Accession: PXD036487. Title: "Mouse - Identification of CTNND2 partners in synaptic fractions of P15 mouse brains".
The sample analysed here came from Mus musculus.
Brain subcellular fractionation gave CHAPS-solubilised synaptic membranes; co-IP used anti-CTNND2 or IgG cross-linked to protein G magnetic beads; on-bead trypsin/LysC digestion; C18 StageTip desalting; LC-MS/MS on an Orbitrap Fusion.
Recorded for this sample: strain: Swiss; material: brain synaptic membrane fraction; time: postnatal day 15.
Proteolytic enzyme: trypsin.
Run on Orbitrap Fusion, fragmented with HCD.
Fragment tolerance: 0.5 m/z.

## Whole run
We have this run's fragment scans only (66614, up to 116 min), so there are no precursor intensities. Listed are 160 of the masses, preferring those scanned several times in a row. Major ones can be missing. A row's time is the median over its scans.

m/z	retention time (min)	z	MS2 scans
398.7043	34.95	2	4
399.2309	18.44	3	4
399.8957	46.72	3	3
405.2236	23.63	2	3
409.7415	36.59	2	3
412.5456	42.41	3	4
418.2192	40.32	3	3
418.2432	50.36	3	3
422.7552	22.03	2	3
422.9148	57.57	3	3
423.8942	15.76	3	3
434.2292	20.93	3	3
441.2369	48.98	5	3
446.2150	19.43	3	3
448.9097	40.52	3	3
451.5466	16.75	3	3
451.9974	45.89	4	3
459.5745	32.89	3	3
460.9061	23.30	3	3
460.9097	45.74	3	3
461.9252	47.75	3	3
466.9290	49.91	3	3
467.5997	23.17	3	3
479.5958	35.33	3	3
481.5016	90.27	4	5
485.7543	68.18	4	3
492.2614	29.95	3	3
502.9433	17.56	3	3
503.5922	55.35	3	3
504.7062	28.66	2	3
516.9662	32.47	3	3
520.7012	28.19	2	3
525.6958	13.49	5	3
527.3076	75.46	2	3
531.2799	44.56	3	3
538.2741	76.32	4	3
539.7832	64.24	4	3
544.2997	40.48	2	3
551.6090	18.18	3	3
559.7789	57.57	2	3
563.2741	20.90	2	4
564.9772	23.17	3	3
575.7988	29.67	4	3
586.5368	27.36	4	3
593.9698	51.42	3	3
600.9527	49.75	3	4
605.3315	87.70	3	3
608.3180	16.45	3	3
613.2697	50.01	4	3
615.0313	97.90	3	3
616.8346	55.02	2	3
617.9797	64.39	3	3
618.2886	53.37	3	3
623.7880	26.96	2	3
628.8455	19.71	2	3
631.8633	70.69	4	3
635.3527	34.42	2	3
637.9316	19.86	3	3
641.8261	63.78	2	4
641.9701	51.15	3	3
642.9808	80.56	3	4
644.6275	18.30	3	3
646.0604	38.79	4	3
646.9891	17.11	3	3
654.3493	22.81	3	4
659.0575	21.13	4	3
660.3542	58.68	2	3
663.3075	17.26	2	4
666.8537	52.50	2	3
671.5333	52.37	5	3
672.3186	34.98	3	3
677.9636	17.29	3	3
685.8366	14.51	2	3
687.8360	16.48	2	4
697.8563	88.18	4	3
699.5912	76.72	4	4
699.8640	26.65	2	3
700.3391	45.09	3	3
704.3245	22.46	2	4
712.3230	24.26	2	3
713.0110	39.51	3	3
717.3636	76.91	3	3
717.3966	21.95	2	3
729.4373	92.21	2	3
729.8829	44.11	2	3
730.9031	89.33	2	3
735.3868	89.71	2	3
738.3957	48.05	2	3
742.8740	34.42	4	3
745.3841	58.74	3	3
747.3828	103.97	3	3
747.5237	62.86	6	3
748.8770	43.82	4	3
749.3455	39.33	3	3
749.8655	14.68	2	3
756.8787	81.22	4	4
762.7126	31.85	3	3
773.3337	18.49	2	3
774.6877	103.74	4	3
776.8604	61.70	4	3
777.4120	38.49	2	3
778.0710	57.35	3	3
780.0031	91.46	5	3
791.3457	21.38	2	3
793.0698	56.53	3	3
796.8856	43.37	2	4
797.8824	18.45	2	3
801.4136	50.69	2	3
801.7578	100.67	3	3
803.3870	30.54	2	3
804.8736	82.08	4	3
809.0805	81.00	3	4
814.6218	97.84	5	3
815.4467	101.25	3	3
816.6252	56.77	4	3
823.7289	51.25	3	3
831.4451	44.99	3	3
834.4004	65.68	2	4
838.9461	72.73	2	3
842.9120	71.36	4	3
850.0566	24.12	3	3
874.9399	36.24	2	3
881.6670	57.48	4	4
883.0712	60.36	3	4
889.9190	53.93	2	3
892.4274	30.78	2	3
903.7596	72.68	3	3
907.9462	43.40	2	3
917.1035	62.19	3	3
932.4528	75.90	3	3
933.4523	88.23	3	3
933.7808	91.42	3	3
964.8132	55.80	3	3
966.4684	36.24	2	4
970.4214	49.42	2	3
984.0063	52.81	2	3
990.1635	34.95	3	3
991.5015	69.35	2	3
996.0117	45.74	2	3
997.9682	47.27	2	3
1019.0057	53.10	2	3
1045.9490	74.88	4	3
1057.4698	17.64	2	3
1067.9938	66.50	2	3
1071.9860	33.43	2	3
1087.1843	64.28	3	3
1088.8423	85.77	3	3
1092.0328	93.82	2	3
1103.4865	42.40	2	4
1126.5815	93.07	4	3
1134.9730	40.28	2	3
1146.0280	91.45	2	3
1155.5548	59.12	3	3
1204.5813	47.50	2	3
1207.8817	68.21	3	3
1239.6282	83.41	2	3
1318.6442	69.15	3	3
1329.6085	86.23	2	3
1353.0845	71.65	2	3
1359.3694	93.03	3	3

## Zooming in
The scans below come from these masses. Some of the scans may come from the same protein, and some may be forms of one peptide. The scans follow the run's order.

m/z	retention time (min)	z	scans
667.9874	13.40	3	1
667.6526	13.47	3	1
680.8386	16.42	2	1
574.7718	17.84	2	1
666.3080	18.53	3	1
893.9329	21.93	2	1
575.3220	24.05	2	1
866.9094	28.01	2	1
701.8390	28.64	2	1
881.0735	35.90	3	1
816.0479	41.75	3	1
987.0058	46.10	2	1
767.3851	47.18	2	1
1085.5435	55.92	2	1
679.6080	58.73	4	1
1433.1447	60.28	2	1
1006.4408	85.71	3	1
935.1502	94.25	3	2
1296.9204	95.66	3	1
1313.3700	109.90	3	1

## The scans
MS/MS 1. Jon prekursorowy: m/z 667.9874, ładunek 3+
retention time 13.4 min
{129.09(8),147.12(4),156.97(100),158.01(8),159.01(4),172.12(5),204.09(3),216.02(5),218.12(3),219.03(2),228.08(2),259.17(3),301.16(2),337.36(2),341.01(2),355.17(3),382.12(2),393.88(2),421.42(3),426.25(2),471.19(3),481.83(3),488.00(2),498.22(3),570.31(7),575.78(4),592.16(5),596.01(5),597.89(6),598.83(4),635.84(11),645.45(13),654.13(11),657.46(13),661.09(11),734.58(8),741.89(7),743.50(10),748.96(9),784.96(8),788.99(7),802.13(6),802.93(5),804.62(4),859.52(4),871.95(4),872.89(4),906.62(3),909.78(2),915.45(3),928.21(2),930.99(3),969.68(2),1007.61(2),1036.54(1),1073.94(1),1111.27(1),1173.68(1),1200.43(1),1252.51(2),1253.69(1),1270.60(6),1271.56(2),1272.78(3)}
Proposed peptide: GNSSAVSKPDAGAGTMGSAHAK isolated at M+1
How sure: 99%
Assigned peaks:
ion	m/z
y14^2	635.84
y16^2	743.50
y16-H2O^2	734.58
y1-H2O	129.09
y6	570.31
y14	1270.60
b2	172.12
y19^2	871.95
y1	147.12
y9	859.52
b3	259.17
b6-H2O	498.22
y2	218.12
y3	355.17
y4	426.25
b21^2	928.21
y14 isotope	1271.56

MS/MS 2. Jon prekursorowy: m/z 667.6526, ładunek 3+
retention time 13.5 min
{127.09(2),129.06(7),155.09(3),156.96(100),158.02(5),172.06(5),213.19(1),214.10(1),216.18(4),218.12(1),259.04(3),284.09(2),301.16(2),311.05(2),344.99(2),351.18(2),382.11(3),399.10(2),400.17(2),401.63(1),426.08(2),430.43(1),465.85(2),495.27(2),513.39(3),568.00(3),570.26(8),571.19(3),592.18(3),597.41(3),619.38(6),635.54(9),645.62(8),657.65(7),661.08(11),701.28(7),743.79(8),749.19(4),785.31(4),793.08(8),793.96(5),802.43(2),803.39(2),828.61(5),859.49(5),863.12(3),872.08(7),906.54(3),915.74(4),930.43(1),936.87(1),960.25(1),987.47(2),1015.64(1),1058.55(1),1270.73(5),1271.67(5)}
Proposed peptide: GNSSAVSKPDAGAGTMGSAHAK
How sure: 99%
Assigned peaks:
ion	m/z
y14^2	635.54
y17^2	793.08
y6	570.26
y19^2	872.08
y7	701.28
b2	172.06
y14	1270.73
y14 isotope	1271.67
y9	859.49
y20^2	915.74
y5	513.39
y20-H2O^2	906.54
b2-NH3	155.09
y6 isotope	571.19
b3	259.04
y19-H2O^2	863.12
y8	802.43
y12	1058.55

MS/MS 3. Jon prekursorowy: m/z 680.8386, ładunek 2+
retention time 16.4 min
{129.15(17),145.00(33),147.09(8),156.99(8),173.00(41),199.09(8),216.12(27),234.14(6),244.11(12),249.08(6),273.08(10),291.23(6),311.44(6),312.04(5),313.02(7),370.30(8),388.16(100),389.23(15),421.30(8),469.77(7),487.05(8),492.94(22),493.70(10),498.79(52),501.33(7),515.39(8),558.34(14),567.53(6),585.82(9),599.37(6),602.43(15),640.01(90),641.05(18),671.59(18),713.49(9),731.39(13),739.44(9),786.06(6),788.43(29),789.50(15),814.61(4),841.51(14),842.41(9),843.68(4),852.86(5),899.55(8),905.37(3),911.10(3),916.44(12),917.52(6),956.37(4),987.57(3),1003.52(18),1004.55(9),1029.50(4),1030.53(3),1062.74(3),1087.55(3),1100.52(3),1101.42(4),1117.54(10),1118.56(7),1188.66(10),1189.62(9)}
Proposed peptide: TAANSQGETLPGSK
How sure: 99%
Assigned peaks:
ion	m/z
y4	388.16
b2	173.00
a2	145.00
y8	788.43
a3 or y2-H2O	216.12
precursor-H2O^2	671.59
y10	1003.52
y1-H2O	129.15
y4 isotope	389.23
y8 isotope	789.50
y6	602.43
y7	731.39
y9	916.44
b3	244.11
y3-H2O	273.08
y11	1117.54
y12	1188.66
y12 isotope	1189.62
y10 isotope	1004.55
y12-H2O^2	585.82
y1	147.09
y5	501.33
y11 isotope	1118.56
y3	291.23
y2	234.14
y9 isotope	917.52
b10-NH3	956.37
y11-NH3	1100.52

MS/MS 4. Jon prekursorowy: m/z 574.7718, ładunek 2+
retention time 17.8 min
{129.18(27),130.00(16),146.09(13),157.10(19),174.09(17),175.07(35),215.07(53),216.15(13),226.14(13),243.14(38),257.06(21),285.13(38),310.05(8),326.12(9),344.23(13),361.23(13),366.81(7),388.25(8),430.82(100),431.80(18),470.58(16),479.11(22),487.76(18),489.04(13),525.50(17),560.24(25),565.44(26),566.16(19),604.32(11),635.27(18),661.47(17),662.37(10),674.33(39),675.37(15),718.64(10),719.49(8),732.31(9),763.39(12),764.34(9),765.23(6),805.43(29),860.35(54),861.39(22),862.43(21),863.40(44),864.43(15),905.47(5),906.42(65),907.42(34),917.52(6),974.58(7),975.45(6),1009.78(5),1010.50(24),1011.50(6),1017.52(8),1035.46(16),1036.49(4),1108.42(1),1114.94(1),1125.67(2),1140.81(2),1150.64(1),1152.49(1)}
Proposed peptide: LETMNAQADR
How sure: 99%
Assigned peaks:
ion	m/z
y8	906.42
a2	215.07
y6	674.33
b2	243.14
y1	175.07
y8 isotope	907.42
y7	805.43
y5	560.24
y1-H2O	157.10
y9	1035.46
y6 isotope	675.37
b2-NH3	226.14
y3	361.23
b3	344.23
b3-H2O	326.12
y9-H2O	1017.52
b9	974.58
y9 isotope	1036.49

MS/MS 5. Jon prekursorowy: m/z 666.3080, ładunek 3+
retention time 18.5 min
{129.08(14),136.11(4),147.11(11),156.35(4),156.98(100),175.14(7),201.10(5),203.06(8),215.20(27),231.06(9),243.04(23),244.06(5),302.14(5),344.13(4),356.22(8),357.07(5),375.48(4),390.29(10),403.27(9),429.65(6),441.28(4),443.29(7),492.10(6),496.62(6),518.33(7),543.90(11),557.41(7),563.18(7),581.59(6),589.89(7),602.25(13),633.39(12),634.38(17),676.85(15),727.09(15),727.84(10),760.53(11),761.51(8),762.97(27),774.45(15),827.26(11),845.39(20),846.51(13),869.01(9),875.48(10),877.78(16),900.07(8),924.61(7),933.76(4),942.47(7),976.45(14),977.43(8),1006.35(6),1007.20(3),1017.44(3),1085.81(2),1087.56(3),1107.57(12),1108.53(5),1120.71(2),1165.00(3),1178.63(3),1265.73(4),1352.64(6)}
Proposed peptide: IETEATSSATMDGGKDANAK
How sure: 99%
Assigned peaks:
ion	m/z
a2	215.20
y16^2	762.97
b2	243.04
y18^2	877.78
y1-H2O	129.08
y11	1107.57
y13^2	633.39
y1	147.11
y17^2	827.26
y8	760.53
y9	875.48
y4	403.27
y18-H2O^2	869.01
y12^2	589.89
y19^2	942.47
y5	518.33
y14	1352.64
y10	1006.35
y2-NH3	201.10
y11 isotope	1108.53
b3	344.13
y13	1265.73
y10 isotope	1007.20
y12	1178.63

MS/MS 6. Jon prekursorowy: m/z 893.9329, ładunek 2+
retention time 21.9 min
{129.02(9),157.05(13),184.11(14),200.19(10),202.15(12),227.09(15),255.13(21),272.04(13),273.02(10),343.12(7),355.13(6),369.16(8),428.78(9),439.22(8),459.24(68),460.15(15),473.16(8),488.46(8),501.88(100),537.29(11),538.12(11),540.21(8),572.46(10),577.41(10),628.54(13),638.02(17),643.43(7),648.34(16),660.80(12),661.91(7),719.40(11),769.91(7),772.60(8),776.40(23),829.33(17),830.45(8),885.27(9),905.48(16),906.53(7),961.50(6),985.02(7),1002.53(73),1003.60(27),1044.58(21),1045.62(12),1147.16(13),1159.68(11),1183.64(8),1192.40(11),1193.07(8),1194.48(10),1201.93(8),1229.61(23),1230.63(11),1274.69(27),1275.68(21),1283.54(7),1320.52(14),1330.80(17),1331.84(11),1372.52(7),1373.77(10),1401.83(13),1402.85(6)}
Proposed peptide: EGAQATGQSQGEALPNTK
How sure: 99%
Assigned peaks:
ion	m/z
y4	459.24
y12	1229.61
y10	1044.58
y8	829.33
y13	1330.80
y4 isotope	460.15
y14	1401.83
y10 isotope	1045.62
y12 isotope	1230.63
y13 isotope	1331.84
y5	572.46
precursor-H2O^2	885.27
y1-H2O	129.02
b4-NH3	369.16
b5-H2O	439.22
y7	772.60
b6-H2O	540.21
y6	643.43
y14 isotope	1402.85

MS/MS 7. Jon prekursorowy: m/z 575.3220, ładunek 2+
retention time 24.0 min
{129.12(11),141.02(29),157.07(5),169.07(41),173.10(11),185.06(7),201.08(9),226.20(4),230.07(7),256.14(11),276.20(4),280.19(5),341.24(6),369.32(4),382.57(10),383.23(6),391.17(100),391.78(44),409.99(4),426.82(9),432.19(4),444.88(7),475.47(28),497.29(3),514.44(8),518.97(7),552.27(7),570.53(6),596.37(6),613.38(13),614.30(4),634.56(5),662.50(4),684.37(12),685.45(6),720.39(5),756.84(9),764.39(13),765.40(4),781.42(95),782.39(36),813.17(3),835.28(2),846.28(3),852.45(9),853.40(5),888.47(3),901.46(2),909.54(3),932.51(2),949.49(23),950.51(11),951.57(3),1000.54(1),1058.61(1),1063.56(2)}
Proposed peptide: LSPAPAVRQPN
How sure: 99%
Assigned peaks:
ion	m/z
y7^2	391.17
y7	781.42
y7 isotope	782.39
y9^2	475.47
y9	949.49
y5	613.38
y7-NH3	764.39
y6	684.37
a2	173.10
y9 isotope	950.51
y8^2	426.82
b2	201.08
y8	852.45
y10^2	518.97
y2	230.07
y5-NH3	596.37
y6 isotope	685.45
a4	341.24
b3-H2O	280.19
y8 isotope	853.40
y7-NH3 isotope	765.40
b4	369.32
y5 isotope	614.30
y4-NH3	497.29
y9-NH3	932.51
b10-NH3	1000.54

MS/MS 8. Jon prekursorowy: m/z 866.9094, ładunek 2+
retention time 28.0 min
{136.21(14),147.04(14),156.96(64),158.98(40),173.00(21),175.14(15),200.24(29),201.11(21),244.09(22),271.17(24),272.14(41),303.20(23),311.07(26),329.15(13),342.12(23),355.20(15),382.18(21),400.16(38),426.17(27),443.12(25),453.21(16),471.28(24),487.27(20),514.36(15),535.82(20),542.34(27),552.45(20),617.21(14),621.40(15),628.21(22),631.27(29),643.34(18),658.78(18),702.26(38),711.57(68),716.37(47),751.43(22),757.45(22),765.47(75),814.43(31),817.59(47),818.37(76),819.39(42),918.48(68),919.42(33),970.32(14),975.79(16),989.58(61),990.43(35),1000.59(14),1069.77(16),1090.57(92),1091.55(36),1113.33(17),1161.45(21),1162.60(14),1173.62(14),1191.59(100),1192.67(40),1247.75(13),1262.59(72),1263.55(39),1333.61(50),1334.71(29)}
Proposed peptide: AEAGAAATTASEAGAEAGAR
How sure: 99%
Assigned peaks:
ion	m/z
y13	1191.59
y12	1090.57
y14	1262.59
y10	918.48
y11	989.58
y15	1333.61
a9	716.37
b3	272.14
y13 isotope	1192.67
y14 isotope	1263.55
b5	400.16
y8	702.26
y12 isotope	1091.55
y11 isotope	990.43
y10 isotope	919.42
y15 isotope	1334.71
y7	631.27
b7	542.34
b4-H2O	311.07
b6	471.28
y3	303.20
a3	244.09
b2	201.11
a2	173.00
b5-H2O	382.18
b8	643.34
b6-H2O	453.21
a7	514.36
y1	175.14
y13-H2O	1173.62
b4	329.15

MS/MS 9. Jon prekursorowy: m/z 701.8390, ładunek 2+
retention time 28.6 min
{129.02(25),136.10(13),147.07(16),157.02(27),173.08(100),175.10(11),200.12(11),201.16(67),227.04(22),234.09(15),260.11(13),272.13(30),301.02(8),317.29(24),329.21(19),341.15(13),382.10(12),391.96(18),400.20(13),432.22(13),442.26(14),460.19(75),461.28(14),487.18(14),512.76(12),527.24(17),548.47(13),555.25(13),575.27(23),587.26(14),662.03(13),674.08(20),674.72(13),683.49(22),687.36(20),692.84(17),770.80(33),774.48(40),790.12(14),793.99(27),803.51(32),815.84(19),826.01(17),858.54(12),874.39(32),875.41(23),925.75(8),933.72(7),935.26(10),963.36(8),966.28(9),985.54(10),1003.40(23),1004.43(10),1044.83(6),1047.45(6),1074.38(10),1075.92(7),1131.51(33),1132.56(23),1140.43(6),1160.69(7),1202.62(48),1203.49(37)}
Proposed peptide: TVAGAEAEVDPESK
How sure: 99%
Assigned peaks:
ion	m/z
a2	173.08
y4	460.19
b2	201.16
y12	1202.62
y12 isotope	1203.49
y11	1131.51
y8	874.39
y7	803.51
b3	272.13
y1-H2O	129.02
y9	1003.40
y5	575.27
y11 isotope	1132.56
b4	329.21
precursor-H2O^2	692.84
y1	147.07
y2	234.09
y4-H2O	442.26
y4 isotope	461.28
b5	400.20
y10	1074.38
y9 isotope	1004.43

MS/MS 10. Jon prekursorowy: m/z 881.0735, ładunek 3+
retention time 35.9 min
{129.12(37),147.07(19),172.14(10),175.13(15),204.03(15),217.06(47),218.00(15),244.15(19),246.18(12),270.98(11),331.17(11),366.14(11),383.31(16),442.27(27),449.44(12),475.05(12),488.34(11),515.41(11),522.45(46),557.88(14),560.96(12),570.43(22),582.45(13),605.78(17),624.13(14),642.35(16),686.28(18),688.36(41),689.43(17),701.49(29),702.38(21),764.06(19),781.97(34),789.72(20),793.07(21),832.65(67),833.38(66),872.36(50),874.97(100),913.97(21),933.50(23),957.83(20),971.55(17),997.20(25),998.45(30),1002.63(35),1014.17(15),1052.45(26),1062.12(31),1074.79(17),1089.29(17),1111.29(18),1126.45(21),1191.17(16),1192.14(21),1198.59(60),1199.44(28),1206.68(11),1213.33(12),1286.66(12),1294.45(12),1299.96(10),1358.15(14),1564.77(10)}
Proposed peptide: no reliable match

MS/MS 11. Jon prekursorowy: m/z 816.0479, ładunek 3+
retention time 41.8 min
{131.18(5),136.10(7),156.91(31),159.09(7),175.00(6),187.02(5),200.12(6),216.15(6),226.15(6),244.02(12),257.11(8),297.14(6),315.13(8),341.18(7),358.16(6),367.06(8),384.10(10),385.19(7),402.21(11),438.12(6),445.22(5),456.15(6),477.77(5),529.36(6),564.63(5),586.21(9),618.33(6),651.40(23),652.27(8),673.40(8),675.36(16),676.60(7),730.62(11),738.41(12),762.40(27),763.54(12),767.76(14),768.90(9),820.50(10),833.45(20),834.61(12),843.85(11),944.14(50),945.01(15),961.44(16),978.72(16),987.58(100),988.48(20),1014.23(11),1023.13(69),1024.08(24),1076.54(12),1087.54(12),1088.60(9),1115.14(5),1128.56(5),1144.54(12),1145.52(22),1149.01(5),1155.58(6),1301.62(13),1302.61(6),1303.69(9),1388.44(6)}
Proposed peptide: ASNEASGGSRLDPQDQASGGSWIR
How sure: 99%
Assigned peaks:
ion	m/z
y19^2	987.58
y20^2	1023.13
y18^2	944.14
y7	762.40
y12^2	651.40
b12	1145.52
y8	833.45
y19-H2O^2 or b21-NH3^2	978.72
y9	961.44
y6	675.36
y12	1301.62
y21^2	1087.54
y10	1076.54
y8 isotope	834.61
y7 isotope	763.54
y22^2	1144.54
b4	402.21
y20-H2O^2	1014.23
y15^2	843.85
b4-H2O	384.10
y5	618.33
y1	175.00
y12 isotope	1302.61
b5-NH3	456.15
a5	445.22
a2	131.18

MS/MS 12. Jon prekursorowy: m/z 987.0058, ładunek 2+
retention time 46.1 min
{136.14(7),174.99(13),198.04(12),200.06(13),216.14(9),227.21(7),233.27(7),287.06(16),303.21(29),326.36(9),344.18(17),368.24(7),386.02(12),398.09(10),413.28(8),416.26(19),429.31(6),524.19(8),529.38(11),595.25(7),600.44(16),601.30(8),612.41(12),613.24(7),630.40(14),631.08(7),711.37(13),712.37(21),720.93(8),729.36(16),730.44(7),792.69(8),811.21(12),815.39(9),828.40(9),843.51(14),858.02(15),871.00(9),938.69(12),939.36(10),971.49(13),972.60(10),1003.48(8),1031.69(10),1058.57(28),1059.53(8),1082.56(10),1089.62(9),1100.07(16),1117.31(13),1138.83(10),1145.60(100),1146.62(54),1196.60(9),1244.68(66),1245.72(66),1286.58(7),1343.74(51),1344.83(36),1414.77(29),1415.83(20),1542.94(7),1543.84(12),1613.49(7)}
Proposed peptide: GSAQSQAVVSSQNEALLGAR
How sure: 99%
Assigned peaks:
ion	m/z
y11	1145.60
y12	1244.68
y11 isotope	1146.62
y13	1343.74
y13 isotope	1344.83
y3	303.21
y14	1414.77
y10	1058.57
b8-NH3 or y7-NH3	712.37
y14 isotope	1415.83
y4	416.26
b4	344.18
b8 or y7	729.36
y6	600.44
y8	843.51
b7	630.40
y9	971.49
b8-H2O	711.37
y1	174.99
b3-H2O	198.04
b7-H2O	612.41
y5	529.38
y9 isotope	972.60
b3	216.14
b9	828.40
y16^2	815.39
y10 isotope	1059.53
y6 isotope	601.30
b5-H2O	413.28
y15	1542.94

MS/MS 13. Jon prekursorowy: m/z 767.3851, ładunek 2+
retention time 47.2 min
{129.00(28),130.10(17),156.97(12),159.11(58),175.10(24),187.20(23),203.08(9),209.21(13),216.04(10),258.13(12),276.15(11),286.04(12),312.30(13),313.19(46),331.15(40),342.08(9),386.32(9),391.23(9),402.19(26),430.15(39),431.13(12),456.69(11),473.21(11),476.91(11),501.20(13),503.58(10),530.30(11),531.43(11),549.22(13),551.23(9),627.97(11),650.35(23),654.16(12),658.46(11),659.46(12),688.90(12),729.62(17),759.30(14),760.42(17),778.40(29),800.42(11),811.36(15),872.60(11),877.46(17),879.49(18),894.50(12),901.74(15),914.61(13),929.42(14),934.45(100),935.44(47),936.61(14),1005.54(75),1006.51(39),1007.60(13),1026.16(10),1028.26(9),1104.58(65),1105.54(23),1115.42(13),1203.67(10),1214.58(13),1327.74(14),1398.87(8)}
Proposed peptide: GSWVVAGVQTSGETR
How sure: 99%
Assigned peaks:
ion	m/z
y9	934.45
y10	1005.54
y11	1104.58
imm W	159.11
y9 isotope	935.44
b3-H2O	313.19
b3	331.15
b4	430.15
y10 isotope	1006.51
y7	778.40
a4	402.19
y1	175.10
y11 isotope	1105.54
y6	650.35
y7-H2O	760.42
y8	877.46
a5	501.20
y5	549.22
y2-H2O	258.13
b4 isotope	431.13
y2	276.15
y12	1203.67

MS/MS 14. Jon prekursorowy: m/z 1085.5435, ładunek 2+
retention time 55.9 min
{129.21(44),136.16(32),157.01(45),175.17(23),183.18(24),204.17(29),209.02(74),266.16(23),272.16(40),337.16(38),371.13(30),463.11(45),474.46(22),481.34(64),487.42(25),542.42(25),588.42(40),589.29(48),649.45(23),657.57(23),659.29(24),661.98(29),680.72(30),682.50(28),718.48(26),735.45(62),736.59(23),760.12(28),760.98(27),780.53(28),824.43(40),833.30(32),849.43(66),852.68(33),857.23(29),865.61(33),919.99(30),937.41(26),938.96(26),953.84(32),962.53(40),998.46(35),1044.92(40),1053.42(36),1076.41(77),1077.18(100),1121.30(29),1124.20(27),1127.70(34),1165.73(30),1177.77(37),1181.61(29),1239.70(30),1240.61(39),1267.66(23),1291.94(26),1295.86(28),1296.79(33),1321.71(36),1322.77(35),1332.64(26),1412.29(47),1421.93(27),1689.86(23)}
Proposed peptide: HAGAGSPATVGSMDTLETVQLK
How sure: 99%
Assigned peaks:
ion	m/z
precursor-H2O^2	1076.41
b2	209.02
b10	849.43
b6	481.34
y1-H2O	129.21
y5	588.42
b4	337.16
y10	1177.77
y12	1321.71
y12 isotope	1322.77
b14	1239.70
b16-H2O^2	718.48
y4	487.42
b8	649.45
y16	1689.86
b3	266.16

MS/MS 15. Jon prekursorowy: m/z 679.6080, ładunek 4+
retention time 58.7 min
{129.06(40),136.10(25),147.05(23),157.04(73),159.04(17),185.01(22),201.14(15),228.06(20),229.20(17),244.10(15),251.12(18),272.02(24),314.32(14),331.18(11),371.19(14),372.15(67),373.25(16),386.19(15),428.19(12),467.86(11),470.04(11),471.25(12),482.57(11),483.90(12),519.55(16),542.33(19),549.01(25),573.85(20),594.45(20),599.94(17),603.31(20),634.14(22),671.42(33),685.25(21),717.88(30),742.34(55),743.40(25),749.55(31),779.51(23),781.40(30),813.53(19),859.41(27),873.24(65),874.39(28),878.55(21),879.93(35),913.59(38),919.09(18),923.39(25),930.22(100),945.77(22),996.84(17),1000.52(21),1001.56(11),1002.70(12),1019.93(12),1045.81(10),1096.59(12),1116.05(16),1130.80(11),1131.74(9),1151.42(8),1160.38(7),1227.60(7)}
Proposed peptide: AGSGIDMKVPGQPHIAANNLAEAVPGAK isolated at M+2
How sure: 80%
Assigned peaks:
ion	m/z
b19^2	930.22
y4	372.15
b18^2	873.24
y8	742.34
b2	129.06
y18^2	879.93
y7	671.42
b24^3	781.40
b9	859.41
y8 isotope	743.40
y1	147.05
y6	542.33
y19-H2O^2	919.09
y4 isotope	373.25
y2-NH3	201.14
b5	386.19
y5	471.25
y9^2	428.19

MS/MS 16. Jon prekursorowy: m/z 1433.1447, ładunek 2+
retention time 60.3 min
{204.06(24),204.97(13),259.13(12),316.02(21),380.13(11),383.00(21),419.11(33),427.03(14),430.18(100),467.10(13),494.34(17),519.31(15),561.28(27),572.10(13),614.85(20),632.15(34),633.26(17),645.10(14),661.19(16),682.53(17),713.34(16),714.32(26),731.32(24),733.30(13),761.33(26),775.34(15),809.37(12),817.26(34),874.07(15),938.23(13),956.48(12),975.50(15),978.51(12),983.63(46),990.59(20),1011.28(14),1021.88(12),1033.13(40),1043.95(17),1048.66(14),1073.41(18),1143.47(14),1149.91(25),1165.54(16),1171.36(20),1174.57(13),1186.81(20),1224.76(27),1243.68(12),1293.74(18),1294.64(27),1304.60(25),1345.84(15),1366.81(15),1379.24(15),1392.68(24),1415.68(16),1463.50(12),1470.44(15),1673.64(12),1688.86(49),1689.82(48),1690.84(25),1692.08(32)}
Proposed peptide: AMTDVNVTDTQPQAVTSDQTEAMPDAK isolated at M+1
How sure: 45%
Runners-up: AMTDVNVTDTQPQ(deam)AVTSDQTEAMPDAK, probability 25%; AMTDVNVTDTQ(deam)PQAVTSDQTEAMPDAK, probability 10%; AMTDVN(deam)VTDTQPQAVTSDQTEAMPDAK, probability 5%
Assigned peaks for the first candidate:
ion	m/z
y4	430.18
y16	1688.86
y16 isotope	1689.82
y6 or b6	632.15
b4	419.11
y5	561.28
y7	761.33
b7-NH3	714.32
y13	1392.68
b7	731.32
b7-H2O	713.34

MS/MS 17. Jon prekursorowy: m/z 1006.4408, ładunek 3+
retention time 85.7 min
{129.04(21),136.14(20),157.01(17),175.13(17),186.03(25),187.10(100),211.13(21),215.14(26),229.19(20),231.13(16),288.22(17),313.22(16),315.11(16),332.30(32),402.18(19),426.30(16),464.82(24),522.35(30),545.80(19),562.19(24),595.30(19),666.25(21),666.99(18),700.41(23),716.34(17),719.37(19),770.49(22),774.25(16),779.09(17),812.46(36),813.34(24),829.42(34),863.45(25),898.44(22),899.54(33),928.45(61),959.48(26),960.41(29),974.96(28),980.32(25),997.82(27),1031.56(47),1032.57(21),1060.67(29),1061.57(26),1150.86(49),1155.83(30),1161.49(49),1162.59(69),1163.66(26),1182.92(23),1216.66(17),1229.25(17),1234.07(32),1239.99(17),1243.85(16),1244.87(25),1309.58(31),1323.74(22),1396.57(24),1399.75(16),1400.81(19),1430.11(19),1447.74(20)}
Proposed peptide: unknown

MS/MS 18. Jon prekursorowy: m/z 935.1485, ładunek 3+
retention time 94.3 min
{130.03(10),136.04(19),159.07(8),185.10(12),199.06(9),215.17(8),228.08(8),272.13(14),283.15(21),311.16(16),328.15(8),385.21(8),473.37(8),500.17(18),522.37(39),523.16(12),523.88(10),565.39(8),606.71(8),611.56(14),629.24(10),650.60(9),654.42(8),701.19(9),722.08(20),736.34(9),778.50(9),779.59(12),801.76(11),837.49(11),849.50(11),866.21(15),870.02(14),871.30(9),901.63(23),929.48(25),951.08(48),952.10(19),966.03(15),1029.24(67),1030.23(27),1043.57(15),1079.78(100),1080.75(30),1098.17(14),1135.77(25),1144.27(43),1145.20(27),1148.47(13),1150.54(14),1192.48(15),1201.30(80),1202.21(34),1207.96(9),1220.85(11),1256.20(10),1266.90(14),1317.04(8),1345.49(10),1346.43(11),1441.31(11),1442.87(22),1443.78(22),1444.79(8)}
Proposed peptide: IGTMNETGVVAEAMIRPLEETVSVTR
How sure: 90%
Assigned peaks:
ion	m/z
y20^2	1079.78
y22^2	1201.30
y19^2	1029.24
y17^2	951.08
y21^2	1144.27
precursor-H2O^3	929.48
y16^2	901.63
b5-NH3	500.17
y15^2	866.21
b3	272.13
y23^2	1266.90
y14^2	801.76
b16^2	837.49
y25^2	1345.49
b6-NH3	629.24
y24^2	1317.04
b4-H2O	385.21

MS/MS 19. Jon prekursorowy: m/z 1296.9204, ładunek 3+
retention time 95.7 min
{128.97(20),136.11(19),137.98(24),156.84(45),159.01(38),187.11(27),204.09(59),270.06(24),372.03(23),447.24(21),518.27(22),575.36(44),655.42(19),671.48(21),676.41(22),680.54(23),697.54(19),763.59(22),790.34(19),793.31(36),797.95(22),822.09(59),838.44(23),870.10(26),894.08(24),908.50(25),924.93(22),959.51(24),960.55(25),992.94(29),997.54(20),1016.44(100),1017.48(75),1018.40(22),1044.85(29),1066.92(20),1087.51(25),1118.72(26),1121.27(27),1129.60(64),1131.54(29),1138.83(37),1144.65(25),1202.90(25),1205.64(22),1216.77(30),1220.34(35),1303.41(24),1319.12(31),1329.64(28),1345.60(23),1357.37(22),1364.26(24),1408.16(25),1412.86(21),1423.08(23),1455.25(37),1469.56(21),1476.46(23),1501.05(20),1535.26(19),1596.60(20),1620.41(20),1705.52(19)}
Proposed peptide: FRFQTIDGDWENSVSWTEDESGATIGPWTGAANDK isolated at M+1
How sure: 90%
Assigned peaks:
ion	m/z
y10	1016.44
y10 isotope	1017.48
y11	1129.60
y6	575.36
imm W	159.01
b6	793.31
b23^2	1329.64
y19^2	960.55
b7	908.50
y9	959.51
b5	680.54
y7	676.41
y5	518.27
y4	447.24
b13	1596.60

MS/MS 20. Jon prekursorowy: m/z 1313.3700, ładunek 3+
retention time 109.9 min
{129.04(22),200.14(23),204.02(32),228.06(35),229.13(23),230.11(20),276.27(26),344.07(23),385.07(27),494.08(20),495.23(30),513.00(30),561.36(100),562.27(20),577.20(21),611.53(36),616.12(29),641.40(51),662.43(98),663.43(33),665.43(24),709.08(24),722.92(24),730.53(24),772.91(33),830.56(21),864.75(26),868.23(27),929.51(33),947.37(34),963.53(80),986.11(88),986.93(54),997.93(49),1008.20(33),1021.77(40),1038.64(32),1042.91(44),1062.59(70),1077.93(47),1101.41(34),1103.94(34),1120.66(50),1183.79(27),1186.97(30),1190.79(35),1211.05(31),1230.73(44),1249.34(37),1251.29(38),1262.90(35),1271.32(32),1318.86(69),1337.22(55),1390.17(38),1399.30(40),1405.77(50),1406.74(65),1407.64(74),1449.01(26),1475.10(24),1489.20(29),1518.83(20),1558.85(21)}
Proposed peptide: NEPVDRPPVLLIANSQNILATYLSGAQVSTITPTSTR isolated at M+1
How sure: 85%
Assigned peaks:
ion	m/z
y5	561.36
y6	662.43
b18^2	986.11
y9	963.53
y10	1062.59
y13	1318.86
y14	1405.77
b11	1230.73
b19^2	1042.91
y11	1190.79
y6 isotope	663.43
b17^2	929.51
b11^2	616.12
y2	276.27
y5 isotope	562.27
y15	1518.83

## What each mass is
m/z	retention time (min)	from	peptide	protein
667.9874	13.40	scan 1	GNSSAVSKPDAGAGTMGSAHAK isolated at M+1	Armcx4
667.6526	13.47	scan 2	GNSSAVSKPDAGAGTMGSAHAK	Armcx4
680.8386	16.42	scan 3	TAANSQGETLPGSK	Armcx4
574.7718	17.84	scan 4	LETMNAQADR	Tspyl5
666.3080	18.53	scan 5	IETEATSSATMDGGKDANAK	Armcx4
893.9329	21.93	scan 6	EGAQATGQSQGEALPNTK	Armcx4
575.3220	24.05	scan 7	LSPAPAVRQPN	Tspyl5
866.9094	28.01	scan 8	AEAGAAATTASEAGAEAGAR	Armcx4
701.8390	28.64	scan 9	TVAGAEAEVDPESK	Armcx4
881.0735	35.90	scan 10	unlabelled	-
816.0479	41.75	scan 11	ASNEASGGSRLDPQDQASGGSWIR	Armcx4
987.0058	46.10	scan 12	GSAQSQAVVSSQNEALLGAR	Armcx4
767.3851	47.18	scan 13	GSWVVAGVQTSGETR	Armcx4
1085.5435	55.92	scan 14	HAGAGSPATVGSMDTLETVQLK	Tspyl5
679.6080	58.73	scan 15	AGSGIDMKVPGQPHIAANNLAEAVPGAK isolated at M+2 (uncertain)	Armcx4, if the peptide is right
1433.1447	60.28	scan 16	AMTDVNVTDTQPQAVTSDQTEAMPDAK isolated at M+1 (uncertain)	Armcx4
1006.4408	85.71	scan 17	unlabelled	-
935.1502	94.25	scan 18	IGTMNETGVVAEAMIRPLEETVSVTR	Armcx4
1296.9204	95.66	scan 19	FRFQTIDGDWENSVSWTEDESGATIGPWTGAANDK isolated at M+1	Armcx4
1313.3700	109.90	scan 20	NEPVDRPPVLLIANSQNILATYLSGAQVSTITPTSTR isolated at M+1	Lrp1

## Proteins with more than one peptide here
- Scans 1, 2, 3, 5, 6, 8, 9, 11, 12, 13, 16, 18 and 19: 12 peptides of Armadillo repeat containing, X-linked 4 (Armcx4, E9PWM3). These scans cover residues 224-249, 368-414, 485-502, 702-737, 827-846, 947-981, 1158-1172, 1546-1569, 1669-1682 and 1707-1726 of its 2356 residues. Scan 15 may belong here too.
- Scans 4, 7 and 14: 3 peptides of Testis-specific Y-encoded-like protein 5 (Tspyl5, Q69ZB3). These scans cover residues 184-215 and 396-406 of its 406 residues.